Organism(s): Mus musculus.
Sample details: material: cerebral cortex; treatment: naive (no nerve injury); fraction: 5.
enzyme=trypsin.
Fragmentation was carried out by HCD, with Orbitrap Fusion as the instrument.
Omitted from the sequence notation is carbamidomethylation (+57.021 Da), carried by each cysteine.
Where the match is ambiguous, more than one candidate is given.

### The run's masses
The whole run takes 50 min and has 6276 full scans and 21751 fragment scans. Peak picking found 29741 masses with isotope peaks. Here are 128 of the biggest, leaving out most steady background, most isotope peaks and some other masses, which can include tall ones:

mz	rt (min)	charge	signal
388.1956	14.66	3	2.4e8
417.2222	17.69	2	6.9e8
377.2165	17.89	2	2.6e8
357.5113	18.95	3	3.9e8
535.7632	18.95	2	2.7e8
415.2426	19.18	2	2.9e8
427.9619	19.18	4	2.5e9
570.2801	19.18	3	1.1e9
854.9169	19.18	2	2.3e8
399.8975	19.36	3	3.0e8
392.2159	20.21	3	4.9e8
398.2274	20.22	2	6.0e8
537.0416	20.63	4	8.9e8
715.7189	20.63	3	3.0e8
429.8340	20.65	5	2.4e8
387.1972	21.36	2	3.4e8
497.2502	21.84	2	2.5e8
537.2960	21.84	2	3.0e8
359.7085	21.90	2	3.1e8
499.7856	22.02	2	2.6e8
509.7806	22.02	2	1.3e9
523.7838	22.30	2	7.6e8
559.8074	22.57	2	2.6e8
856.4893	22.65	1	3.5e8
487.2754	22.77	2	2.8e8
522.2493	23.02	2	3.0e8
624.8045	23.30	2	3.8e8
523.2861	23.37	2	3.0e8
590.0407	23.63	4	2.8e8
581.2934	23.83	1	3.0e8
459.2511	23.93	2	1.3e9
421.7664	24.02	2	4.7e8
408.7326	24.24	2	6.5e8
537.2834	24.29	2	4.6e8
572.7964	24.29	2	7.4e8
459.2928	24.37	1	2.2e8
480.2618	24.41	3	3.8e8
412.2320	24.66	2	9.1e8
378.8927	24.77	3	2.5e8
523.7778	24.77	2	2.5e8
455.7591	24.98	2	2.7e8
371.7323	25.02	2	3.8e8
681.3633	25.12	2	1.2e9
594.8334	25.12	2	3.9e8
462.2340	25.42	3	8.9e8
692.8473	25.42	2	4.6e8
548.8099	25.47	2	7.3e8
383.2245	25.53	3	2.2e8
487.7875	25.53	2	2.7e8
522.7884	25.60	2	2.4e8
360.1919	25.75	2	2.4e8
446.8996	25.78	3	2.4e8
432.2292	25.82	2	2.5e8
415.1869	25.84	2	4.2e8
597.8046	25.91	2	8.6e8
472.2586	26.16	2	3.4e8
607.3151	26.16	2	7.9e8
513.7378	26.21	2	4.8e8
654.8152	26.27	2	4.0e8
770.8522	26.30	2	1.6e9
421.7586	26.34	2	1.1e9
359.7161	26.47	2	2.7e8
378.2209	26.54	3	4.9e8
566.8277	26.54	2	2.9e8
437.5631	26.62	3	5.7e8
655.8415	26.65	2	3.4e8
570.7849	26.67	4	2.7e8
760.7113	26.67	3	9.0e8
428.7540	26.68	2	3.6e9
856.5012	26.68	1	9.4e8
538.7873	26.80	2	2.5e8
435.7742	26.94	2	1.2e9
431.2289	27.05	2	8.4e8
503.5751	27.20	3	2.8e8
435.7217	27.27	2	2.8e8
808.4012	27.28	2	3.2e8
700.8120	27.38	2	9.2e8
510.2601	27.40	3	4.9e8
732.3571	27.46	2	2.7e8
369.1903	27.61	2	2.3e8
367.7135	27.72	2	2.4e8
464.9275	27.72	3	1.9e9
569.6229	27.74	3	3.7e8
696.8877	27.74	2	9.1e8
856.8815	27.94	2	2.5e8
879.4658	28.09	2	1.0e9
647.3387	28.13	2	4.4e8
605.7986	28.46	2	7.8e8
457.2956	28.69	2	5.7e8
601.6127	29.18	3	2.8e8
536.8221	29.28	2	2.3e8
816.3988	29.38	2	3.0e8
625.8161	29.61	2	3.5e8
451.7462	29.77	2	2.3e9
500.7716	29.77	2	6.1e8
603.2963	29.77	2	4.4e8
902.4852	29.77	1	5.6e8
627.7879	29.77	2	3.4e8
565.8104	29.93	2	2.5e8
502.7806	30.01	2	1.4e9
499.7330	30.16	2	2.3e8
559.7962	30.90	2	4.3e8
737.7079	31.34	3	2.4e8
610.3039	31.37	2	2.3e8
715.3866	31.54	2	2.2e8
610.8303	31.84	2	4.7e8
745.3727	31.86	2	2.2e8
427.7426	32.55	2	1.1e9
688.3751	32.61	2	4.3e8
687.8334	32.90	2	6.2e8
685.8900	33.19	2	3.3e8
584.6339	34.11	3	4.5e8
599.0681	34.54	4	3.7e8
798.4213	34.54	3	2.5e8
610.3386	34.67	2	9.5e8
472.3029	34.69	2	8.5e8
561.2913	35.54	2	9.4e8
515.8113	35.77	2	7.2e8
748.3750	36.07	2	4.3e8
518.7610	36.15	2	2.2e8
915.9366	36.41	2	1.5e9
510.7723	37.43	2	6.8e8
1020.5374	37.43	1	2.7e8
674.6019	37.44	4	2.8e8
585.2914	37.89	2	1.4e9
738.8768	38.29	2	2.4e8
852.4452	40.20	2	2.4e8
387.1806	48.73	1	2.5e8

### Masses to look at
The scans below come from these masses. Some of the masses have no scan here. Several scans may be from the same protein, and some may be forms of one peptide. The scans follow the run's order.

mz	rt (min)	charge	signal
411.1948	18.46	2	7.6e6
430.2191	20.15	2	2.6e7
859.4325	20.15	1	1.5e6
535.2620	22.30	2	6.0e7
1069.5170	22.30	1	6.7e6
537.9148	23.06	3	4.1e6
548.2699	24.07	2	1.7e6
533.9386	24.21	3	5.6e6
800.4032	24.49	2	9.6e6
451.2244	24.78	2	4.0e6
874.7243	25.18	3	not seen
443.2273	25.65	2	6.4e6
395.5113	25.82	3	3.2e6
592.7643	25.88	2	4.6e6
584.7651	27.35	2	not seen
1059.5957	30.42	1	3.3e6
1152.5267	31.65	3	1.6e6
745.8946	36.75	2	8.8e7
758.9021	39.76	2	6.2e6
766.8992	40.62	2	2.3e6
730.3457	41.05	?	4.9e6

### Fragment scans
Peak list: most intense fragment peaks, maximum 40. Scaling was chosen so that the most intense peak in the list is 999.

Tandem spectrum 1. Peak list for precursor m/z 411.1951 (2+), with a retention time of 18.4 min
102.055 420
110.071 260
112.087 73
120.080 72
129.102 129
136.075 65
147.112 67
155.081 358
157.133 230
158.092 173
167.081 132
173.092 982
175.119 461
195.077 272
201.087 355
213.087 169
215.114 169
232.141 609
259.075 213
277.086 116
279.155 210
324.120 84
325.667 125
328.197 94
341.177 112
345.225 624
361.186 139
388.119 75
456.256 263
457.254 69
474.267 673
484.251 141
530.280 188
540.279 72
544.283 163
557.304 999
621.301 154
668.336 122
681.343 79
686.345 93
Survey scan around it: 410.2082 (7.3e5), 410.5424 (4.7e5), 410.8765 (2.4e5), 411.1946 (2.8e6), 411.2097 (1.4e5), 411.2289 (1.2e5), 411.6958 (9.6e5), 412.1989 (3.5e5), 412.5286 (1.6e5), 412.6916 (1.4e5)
Interpretation: AEM[+15.9949]EIGR - 95%
Fragment ions:
* 102.055 = imm(E)
* 112.087 = imm(R-NH3)
* 158.092 = y1-NH3
* 173.092 = a2
* 175.119 = y1
* 201.087 = b2
* 215.114 = y2-NH3
* 232.141 = y2
* 259.075 = int(EM[+15.9949]-H2O)
* 277.086 = int(EM[+15.9949])
* 328.197 = y3-NH3
* 345.225 = y3
* 456.256 = y4-H2O
* 474.267 = y4
* 557.304 = y5-CH4SO
* 621.301 = y5
* 686.345 = y6-CH4SO

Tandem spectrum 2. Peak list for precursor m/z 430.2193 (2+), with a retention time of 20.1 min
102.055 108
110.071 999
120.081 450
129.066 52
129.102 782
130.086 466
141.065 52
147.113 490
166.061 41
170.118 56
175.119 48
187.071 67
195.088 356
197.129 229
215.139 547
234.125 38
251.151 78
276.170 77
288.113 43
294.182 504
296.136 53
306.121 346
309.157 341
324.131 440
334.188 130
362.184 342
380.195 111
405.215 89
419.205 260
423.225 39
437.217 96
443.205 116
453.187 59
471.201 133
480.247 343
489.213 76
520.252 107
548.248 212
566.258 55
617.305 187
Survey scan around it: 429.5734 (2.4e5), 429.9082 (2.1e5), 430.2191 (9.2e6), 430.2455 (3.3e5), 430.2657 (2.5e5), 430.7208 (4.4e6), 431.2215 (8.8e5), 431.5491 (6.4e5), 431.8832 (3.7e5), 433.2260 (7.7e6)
Interpretation: ELHGEFK - 99%
Fragment ions:
* 102.055 = a1
* 110.071 = imm(H)
* 120.081 = imm(F)
* 129.102 = y1-H2O
* 130.086 = y1-NH3
* 147.113 = y1
* 187.071 = int(GE)
* 195.088 = int(HG)
* 215.139 = a2
* 251.151 = int(LH)
* 276.170 = y2-H2O
* 294.182 = y2
* 306.121 = int(HGE-H2O)
* 309.157 = y5 2+
* 324.131 = int(HGE)
* 362.184 = b3-H2O
* 380.195 = b3
* 405.215 = y3-H2O
* 419.205 = b4-H2O
* 423.225 = y3
* 437.217 = b4
* 471.201 = int(HGEF)
* 480.247 = y4
* 548.248 = b5-H2O
* 566.258 = b5
* 617.305 = y5

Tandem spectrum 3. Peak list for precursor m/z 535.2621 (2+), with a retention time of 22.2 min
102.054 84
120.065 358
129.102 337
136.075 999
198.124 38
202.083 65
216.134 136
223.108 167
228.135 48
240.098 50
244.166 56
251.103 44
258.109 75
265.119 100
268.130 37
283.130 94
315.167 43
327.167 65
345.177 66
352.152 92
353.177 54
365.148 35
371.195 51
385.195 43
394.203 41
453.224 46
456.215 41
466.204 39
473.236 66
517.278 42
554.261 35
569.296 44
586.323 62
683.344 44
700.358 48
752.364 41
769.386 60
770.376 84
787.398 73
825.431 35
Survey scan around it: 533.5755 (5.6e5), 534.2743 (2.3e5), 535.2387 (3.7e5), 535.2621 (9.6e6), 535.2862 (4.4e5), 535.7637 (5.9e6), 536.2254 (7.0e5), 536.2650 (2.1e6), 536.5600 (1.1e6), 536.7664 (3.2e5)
Interpretation: SKEQLNSYT - 99%
Fragment ions:
* 102.054 = y1-H2O
* 120.065 = y1
* 136.075 = imm(Y)
* 198.124 = b2-H2O
* 202.083 = int(NS)
* 216.134 = b2
* 223.108 = int(SY-CO)
* 228.135 = int(LN)
* 240.098 = int(EQ-H2O)
* 251.103 = int(SY)
* 258.109 = int(EQ)
* 265.119 = y2-H2O
* 283.130 = y2
* 315.167 = int(LNS)
* 327.167 = b3-H2O
* 345.177 = b3
* 352.152 = y3-H2O
* 365.148 = int(NSY)
* 371.195 = int(EQL)
* 385.195 = b7-H2O 2+
* 394.203 = b7 2+
* 456.215 = b4-NH3
* 473.236 = b4
* 569.296 = b5-NH3
* 586.323 = b5
* 683.344 = b6-NH3
* 700.358 = b6
* 769.386 = b7-H2O
* 770.376 = b7-NH3
* 787.398 = b7

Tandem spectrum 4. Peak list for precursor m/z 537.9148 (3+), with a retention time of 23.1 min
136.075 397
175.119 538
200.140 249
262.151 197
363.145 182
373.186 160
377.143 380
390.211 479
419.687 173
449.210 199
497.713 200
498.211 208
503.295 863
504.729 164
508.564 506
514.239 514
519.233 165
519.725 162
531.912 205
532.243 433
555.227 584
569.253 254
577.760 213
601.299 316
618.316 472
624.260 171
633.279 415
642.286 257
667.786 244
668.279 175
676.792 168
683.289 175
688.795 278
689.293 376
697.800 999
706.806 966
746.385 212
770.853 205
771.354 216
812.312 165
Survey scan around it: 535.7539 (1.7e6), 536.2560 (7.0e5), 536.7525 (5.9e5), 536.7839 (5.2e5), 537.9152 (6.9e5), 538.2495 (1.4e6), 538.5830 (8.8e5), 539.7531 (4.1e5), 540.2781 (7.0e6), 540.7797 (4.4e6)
Interpretation: AKEEQELQDIQSR and a calcium ion in place of two protons (+37.947 Da), position not fixed by the fragments - 90%
Fragment ions:
* 175.119 = y1
* 200.140 = b2
* 262.151 = y2
* 373.186 = y3-NH3
* 377.143 = b6 2+
* 390.211 = y3
* 497.713 = b8 2+
* 498.211 = b8 2+ M+1
* 503.295 = y4
* 504.729 = y8-H2O 2+
* 514.239 = y12 3+
* 531.912 = p-H2O 3+
* 532.243 = p-NH3 3+
* 555.227 = b9 2+
* 569.253 = b5-NH3
* 577.760 = y9 2+
* 601.299 = y5-NH3
* 618.316 = y5
* 633.279 = y10-H2O 2+
* 642.286 = y10 2+
* 697.800 = y11-H2O 2+
* 706.806 = y11 2+
* 746.385 = y6
* 770.853 = y12 2+
* 771.354 = y12 2+ M+1

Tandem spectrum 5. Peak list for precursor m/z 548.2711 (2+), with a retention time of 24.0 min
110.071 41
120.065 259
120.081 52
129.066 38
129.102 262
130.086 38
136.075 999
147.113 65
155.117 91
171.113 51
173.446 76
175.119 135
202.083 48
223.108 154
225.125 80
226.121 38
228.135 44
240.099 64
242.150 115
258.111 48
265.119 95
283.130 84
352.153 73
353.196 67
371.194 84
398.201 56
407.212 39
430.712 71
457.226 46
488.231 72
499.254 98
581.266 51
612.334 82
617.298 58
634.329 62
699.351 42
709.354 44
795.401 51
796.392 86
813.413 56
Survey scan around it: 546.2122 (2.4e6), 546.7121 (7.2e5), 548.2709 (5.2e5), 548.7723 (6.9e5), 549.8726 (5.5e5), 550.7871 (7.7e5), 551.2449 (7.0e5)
Relative to scan 3, the neutral mass is about 26.02 Da heavier. The peaks in common include that scan's y1 and y2. Shifted by that mass: that scan's b2 to 242.150, b3 to 371.194, b4 to 499.254, b5 to 612.334, b7 to 813.413.
Interpretation: [+26.0157]-SKEQLNSYT - 85%; or anything else - 15%
Fragment ions:
* 120.065 = y1
* 136.075 = imm(Y)
* 202.083 = int(NS)
* 225.125 = b2-NH3
* 228.135 = int(LN)
* 240.099 = int(EQ-H2O)
* 242.150 = b2
* 258.111 = int(EQ)
* 265.119 = y2-H2O
* 283.130 = y2
* 352.153 = y3-H2O
* 371.194 = b3
* 398.201 = b7-H2O 2+
* 407.212 = b7 2+
* 499.254 = b4
* 612.334 = b5
* 709.354 = b6-NH3
* 795.401 = b7-H2O
* 796.392 = b7-NH3
* 813.413 = b7

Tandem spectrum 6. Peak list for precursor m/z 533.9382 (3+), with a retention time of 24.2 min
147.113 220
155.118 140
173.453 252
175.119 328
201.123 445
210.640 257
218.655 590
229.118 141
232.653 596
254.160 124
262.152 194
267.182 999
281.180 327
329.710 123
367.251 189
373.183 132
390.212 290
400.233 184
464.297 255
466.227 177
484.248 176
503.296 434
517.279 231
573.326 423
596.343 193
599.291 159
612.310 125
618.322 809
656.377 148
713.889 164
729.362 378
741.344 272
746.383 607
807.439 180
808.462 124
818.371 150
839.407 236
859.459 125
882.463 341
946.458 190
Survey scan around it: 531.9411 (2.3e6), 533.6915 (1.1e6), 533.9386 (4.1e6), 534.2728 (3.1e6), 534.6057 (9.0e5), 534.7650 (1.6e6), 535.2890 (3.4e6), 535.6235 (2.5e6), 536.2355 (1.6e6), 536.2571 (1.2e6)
Against scan 4, the neutral mass is about 11.93 Da lighter. The peaks in common include scan 4's y1, y2, y3, y4, y5 and y6.
Interpretation: [+26.0157]-AKEEQELQDIQSR - 85%; or anything else - 15%
Fragment ions:
* 175.119 = y1
* 262.152 = y2
* 373.183 = y3-NH3
* 390.212 = y3
* 466.227 = b4-H2O
* 484.248 = b4
* 503.296 = y4
* 612.310 = b5
* 618.322 = y5
* 729.362 = y6-NH3
* 741.344 = b6
* 746.383 = y6
* 859.459 = y7

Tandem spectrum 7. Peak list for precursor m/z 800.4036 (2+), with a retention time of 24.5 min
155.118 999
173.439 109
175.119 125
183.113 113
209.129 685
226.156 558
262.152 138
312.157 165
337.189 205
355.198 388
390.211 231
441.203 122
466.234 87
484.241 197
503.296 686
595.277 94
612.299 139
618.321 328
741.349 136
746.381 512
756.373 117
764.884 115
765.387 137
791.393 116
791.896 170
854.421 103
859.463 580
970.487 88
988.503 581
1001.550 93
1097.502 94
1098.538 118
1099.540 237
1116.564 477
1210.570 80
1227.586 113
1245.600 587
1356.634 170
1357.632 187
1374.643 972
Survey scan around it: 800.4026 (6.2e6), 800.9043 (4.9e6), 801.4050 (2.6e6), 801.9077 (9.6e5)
The same neutral mass as scan 6, at another charge and at about the same time. Shared peaks include that scan's b6, y1, y2, y3, y4, y5, y6 and y7.
Interpretation: [+26.0157]-AKEEQELQDIQSR - 80%; or anything else - 20%
Fragment ions:
* 175.119 = y1
* 209.129 = b2-NH3
* 226.156 = b2
* 262.152 = y2
* 337.189 = b3-H2O
* 355.198 = b3
* 390.211 = y3
* 466.234 = b4-H2O
* 484.241 = b4
* 503.296 = y4
* 595.277 = b5-NH3
* 612.299 = b5
* 618.321 = y5
* 741.349 = b6
* 746.381 = y6
* 791.393 = p-H2O 2+
* 791.896 = p-NH3 2+
* 854.421 = b7
* 859.463 = y7
* 970.487 = y8-H2O
* 988.503 = y8
* 1097.502 = b9
* 1098.538 = y9-H2O
* 1099.540 = y9-NH3
* 1116.564 = y9
* 1227.586 = y10-H2O
* 1245.600 = y10
* 1356.634 = y11-H2O
* 1357.632 = y11-NH3
* 1374.643 = y11

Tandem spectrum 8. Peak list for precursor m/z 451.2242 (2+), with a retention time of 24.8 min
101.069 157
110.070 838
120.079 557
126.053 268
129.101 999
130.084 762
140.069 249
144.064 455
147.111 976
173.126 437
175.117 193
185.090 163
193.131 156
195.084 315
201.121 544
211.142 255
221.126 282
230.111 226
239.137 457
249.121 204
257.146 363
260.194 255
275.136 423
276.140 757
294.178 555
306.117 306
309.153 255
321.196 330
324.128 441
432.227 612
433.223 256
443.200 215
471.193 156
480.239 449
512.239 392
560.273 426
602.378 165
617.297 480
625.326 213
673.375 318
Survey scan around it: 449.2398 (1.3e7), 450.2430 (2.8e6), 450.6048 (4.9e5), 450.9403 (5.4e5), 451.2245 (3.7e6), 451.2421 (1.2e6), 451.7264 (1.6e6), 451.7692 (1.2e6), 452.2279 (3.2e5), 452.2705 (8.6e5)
Relative to scan 2, the neutral mass is about 42.01 Da heavier. Recurring here: that scan's y1, y2, y4, y5 and y5 2+.
Interpretation: [+42.0106]-ELHGEFK - 80%; or anything else - 20%
Fragment ions:
* 110.070 = imm(H)
* 120.079 = imm(F)
* 129.101 = y1-H2O
* 130.084 = y1-NH3
* 144.064 = a1
* 147.111 = y1
* 257.146 = a2
* 294.178 = y2
* 306.117 = int(HGE-H2O)
* 309.153 = y5 2+
* 324.128 = int(HGE)
* 471.193 = int(HGEF)
* 480.239 = y4
* 617.297 = y5

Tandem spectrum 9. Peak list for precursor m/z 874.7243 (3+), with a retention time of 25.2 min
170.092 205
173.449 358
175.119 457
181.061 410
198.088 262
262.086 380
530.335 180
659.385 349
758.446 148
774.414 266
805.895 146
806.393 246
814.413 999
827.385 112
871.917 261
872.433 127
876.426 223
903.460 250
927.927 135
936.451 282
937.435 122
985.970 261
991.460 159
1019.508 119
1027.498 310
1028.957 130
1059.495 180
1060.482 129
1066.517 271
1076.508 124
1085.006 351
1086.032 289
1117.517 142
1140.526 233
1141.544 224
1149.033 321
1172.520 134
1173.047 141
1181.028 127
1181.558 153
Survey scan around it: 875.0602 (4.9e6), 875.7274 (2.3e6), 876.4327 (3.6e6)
Interpretation: NM[+15.9949]QDM[+15.9949]VEDYRNKYEDEINKR - 99%
Fragment ions:
* 175.119 = y1
* 198.088 = b2-CH4SO
* 262.086 = b2
* 530.335 = y4
* 659.385 = y5
* 774.414 = y6
* 805.895 = y12-NH3 2+
* 806.393 = y12-NH3 2+ M+1
* 814.413 = y12 2+
* 871.917 = y13 2+
* 903.460 = y7
* 927.927 = y14-NH3 2+
* 936.451 = y14 2+
* 985.970 = y15 2+
* 1027.498 = y16-CH4SO 2+
* 1059.495 = y16 2+
* 1066.517 = y8
* 1172.520 = y18-NH3 2+
* 1181.028 = y18 2+

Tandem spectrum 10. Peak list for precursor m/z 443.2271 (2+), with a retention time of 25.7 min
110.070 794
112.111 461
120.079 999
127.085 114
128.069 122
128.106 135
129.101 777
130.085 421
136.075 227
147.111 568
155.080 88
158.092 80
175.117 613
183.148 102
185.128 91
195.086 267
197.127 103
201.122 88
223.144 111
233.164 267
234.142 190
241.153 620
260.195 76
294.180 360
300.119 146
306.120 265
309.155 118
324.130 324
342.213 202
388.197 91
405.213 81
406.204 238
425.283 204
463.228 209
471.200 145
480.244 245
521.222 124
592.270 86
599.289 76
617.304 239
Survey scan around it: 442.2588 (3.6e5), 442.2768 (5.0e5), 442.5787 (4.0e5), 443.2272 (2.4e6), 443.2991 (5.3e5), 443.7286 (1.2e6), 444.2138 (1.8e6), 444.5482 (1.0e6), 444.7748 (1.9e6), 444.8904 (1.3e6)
Compared with scan 2, the neutral mass is about 26.02 Da heavier. The peaks in common include scan 2's y1, y2, y4, y5 and y5 2+. Moved by the same mass: that scan's b3 to 406.204, b4 to 463.228, b5 to 592.270.
Interpretation: [+26.0157]-ELHGEFK - 85%; or anything else - 15%
Fragment ions:
* 110.070 = imm(H)
* 120.079 = imm(F)
* 128.069 = a1
* 129.101 = y1-H2O
* 130.085 = y1-NH3
* 147.111 = y1
* 195.086 = int(HG)
* 241.153 = a2
* 294.180 = y2
* 306.120 = int(HGE-H2O)
* 309.155 = y5 2+
* 324.130 = int(HGE)
* 388.197 = b3-H2O
* 405.213 = y3-H2O
* 406.204 = b3
* 463.228 = b4
* 471.200 = int(HGEF)
* 480.244 = y4
* 592.270 = b5
* 599.289 = y5-H2O
* 617.304 = y5

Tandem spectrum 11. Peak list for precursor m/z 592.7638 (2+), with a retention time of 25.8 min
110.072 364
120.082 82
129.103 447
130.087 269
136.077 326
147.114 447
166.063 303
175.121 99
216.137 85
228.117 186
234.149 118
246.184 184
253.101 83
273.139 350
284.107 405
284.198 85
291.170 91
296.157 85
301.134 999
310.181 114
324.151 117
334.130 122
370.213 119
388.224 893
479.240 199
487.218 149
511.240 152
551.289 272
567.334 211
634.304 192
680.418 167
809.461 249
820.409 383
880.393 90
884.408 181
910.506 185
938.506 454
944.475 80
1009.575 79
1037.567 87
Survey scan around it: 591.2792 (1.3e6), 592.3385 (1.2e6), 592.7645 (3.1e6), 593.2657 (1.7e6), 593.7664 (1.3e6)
Interpretation: YHWM[+15.9949]YPGSK - 99%
Fragment ions:
* 110.072 = imm(H)
* 129.103 = y1-H2O
* 130.087 = y1-NH3
* 136.077 = imm(Y)
* 147.114 = y1
* 216.137 = y2-H2O
* 234.149 = y2
* 273.139 = a2
* 291.170 = y3
* 296.157 = int(HW-CO)
* 301.134 = b2
* 324.151 = int(HW)
* 370.213 = y4-H2O
* 388.224 = y4
* 479.240 = y8-CH4SO 2+
* 487.218 = b3
* 511.240 = y8 2+
* 551.289 = y5
* 820.409 = y7-CH4SO
* 884.408 = y7

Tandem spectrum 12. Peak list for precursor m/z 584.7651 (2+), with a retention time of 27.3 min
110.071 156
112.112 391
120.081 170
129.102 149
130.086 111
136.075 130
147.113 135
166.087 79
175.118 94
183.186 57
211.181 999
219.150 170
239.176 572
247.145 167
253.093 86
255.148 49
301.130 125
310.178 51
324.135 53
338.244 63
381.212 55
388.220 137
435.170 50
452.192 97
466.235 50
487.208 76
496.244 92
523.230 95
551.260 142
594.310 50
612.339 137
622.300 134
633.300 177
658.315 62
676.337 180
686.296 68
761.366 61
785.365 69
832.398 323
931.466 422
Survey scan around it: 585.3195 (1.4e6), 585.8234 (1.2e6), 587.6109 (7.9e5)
Compared with scan 11, the neutral mass is about 16.00 Da lighter. Recurring here: that scan's b2, b3, y1 and y4.
Interpretation: YHWMYPGSK - 90%
Fragment ions:
* 110.071 = imm(H)
* 129.102 = y1-H2O
* 130.086 = y1-NH3
* 136.075 = imm(Y)
* 147.113 = y1
* 301.130 = b2
* 388.220 = y4
* 487.208 = b3

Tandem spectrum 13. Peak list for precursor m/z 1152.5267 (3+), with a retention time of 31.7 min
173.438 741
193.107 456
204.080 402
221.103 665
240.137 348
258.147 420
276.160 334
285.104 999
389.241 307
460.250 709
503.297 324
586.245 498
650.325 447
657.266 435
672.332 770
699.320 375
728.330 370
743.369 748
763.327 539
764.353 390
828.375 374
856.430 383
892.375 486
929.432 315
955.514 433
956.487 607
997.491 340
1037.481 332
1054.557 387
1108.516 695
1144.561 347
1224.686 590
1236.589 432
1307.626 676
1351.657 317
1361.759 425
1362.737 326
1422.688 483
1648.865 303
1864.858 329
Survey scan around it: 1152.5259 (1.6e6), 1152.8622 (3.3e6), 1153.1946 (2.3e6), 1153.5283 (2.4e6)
Interpretation: HM[+15.9949]M[+15.9949]AFIEQEANEKAEEIDAKAEEEFNIEK - 90%
Fragment ions:
* 221.103 = b2-CH4SO
* 258.147 = y2-H2O
* 276.160 = y2
* 285.104 = b2
* 389.241 = y3
* 586.245 = b5-CH4SO
* 763.327 = b6
* 828.375 = b7-CH4SO
* 892.375 = b7
* 1037.481 = y8
* 1108.516 = y9
* 1236.589 = y10
* 1307.626 = y11
* 1422.688 = y12
* 1864.858 = y16

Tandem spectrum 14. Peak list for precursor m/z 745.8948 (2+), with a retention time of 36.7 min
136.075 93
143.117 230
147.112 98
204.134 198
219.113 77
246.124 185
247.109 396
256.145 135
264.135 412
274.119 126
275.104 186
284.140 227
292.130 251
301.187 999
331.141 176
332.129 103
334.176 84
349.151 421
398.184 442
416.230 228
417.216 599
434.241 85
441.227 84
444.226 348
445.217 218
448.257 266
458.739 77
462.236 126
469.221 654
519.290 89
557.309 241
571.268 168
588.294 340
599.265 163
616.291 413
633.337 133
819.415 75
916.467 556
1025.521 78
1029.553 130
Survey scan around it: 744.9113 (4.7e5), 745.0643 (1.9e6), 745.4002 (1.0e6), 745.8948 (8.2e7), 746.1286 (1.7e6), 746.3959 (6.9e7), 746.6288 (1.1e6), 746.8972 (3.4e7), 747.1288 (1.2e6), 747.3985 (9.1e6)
Interpretation: QYGIIPWNAFPGK - 99%
Fragment ions:
* 136.075 = imm(Y)
* 147.112 = y1
* 204.134 = y2
* 219.113 = int(AF)
* 256.145 = int(PW-CO)
* 264.135 = a2
* 274.119 = b2-H2O
* 275.104 = b2-NH3
* 284.140 = int(PW)
* 292.130 = b2
* 301.187 = y3
* 331.141 = b3-H2O
* 334.176 = int(YGI)
* 349.151 = b3
* 398.184 = int(PWN)
* 434.241 = a4
* 444.226 = b4-H2O
* 448.257 = y4
* 458.739 = y8 2+
* 462.236 = b4
* 469.221 = int(PWNA)
* 519.290 = y5
* 557.309 = b5-H2O
* 616.291 = int(PWNAF)
* 633.337 = y6
* 819.415 = y7
* 916.467 = y8
* 1025.521 = b9-H2O
* 1029.553 = y9

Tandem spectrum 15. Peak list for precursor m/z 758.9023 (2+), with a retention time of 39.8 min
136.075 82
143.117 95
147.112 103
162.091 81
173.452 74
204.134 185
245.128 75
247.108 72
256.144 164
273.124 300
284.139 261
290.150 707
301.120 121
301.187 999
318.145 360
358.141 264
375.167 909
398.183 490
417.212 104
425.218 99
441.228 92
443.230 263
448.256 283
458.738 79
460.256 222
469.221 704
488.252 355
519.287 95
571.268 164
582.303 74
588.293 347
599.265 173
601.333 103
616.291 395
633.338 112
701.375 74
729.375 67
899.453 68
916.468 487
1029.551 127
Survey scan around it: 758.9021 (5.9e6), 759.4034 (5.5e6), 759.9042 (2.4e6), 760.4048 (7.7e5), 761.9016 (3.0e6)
Relative to scan 14, this peptide measures about 26.01 Da heavier. Recurring here: that scan's y1, y2, y3, y4, y6, y8, y8 2+ and y9. Shifted by that mass: that scan's b2 to 318.145, b3 to 375.167, b4 to 488.252.
Interpretation: [+26.0157]-QYGIIPWNAFPGK - 90%
Fragment ions:
* 136.075 = imm(Y)
* 147.112 = y1
* 204.134 = y2
* 245.128 = int(FP)
* 256.144 = int(PW-CO)
* 284.139 = int(PW)
* 290.150 = a2
* 301.120 = b2-NH3
* 301.187 = y3
* 318.145 = b2
* 358.141 = b3-NH3
* 375.167 = b3
* 398.183 = int(PWN)
* 448.256 = y4
* 458.738 = y8 2+
* 460.256 = a4
* 469.221 = int(PWNA)
* 488.252 = b4
* 601.333 = b5
* 616.291 = int(PWNAF)
* 633.338 = y6
* 916.468 = y8
* 1029.551 = y9

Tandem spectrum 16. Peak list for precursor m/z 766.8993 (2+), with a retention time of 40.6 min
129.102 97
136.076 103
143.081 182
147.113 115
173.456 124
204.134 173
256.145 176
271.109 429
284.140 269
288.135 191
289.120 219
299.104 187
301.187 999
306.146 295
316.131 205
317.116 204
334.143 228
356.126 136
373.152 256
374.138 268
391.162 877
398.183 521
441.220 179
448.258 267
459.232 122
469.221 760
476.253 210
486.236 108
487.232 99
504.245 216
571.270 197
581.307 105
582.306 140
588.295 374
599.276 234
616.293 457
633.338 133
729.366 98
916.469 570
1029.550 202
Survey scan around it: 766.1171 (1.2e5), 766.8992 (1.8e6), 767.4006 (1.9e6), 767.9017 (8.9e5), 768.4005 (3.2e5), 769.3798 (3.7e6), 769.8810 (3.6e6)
Against scan 14, this peptide measures about 42.01 Da heavier. The peaks in common include that scan's y1, y2, y3, y4, y6, y8 and y9. Moved by the same mass: that scan's b2 to 334.143, b3 to 391.162, b4 to 504.245.
Interpretation: [+42.0106]-QYGIIPWNAFPGK - 55%; or anything else - 45%
Fragment ions:
* 129.102 = y1-H2O
* 136.076 = imm(Y)
* 143.081 = a1
* 147.113 = y1
* 204.134 = y2
* 256.145 = int(PW-CO)
* 284.140 = int(PW)
* 301.187 = y3
* 306.146 = a2
* 316.131 = b2-H2O
* 317.116 = b2-NH3
* 334.143 = b2
* 373.152 = b3-H2O
* 374.138 = b3-NH3
* 391.162 = b3
* 398.183 = int(PWN)
* 448.258 = y4
* 469.221 = int(PWNA)
* 476.253 = a4
* 486.236 = b4-H2O
* 504.245 = b4
* 616.293 = int(PWNAF)
* 633.338 = y6
* 916.469 = y8
* 1029.550 = y9

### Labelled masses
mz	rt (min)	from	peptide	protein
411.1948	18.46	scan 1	AEM[+15.9949]EIGR	Gpm6b (or a close relative)
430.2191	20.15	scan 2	ELHGEFK	Gpm6b
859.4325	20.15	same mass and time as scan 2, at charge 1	ELHGEFK	Gpm6b
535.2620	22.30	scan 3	SKEQLNSYT	Gpm6b
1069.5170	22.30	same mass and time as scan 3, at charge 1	SKEQLNSYT	Gpm6b
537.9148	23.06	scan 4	AKEEQELQDIQSR with a calcium ion in place of two protons (+37.947 Da); the site is not settled	Gpm6b
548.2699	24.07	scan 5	[+26.0157]-SKEQLNSYT	Gpm6b
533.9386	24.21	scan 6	[+26.0157]-AKEEQELQDIQSR	Gpm6b
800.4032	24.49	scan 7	[+26.0157]-AKEEQELQDIQSR (uncertain)	Gpm6b, if the peptide is right
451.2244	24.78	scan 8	[+42.0106]-ELHGEFK (uncertain)	Gpm6b, if the peptide is right
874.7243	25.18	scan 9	NM[+15.9949]QDM[+15.9949]VEDYRNKYEDEINKR	KRT1 of Homo sapiens (or a close relative), a contaminant
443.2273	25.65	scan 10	[+26.0157]-ELHGEFK	Gpm6b
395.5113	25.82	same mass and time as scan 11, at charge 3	YHWM[+15.9949]YPGSK	Gpm6b
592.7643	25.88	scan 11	YHWM[+15.9949]YPGSK	Gpm6b
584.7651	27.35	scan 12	YHWMYPGSK	Gpm6b
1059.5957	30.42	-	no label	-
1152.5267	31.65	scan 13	HM[+15.9949]M[+15.9949]AFIEQEANEKAEEIDAKAEEEFNIEK	Atp6v1e1 (or a close relative)
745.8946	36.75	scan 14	QYGIIPWNAFPGK	Gpm6b
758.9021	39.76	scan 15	[+26.0157]-QYGIIPWNAFPGK	Gpm6b
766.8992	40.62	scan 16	[+42.0106]-QYGIIPWNAFPGK (uncertain)	Gpm6b, if the peptide is right
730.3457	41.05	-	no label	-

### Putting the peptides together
- Scans 1, 2, 3, 4, 5, 6, 10, 11, 12, 14 and 15: 6 peptides of Neuronal membrane glycoprotein M6-b (Gpm6b, P35803). These scans cover residues 25-40, 158-164, 231-243 and 307-328 of its 328 residues. 1 of the peptides could also come from a close relative. Scans 7, 8 and 16 may belong here too.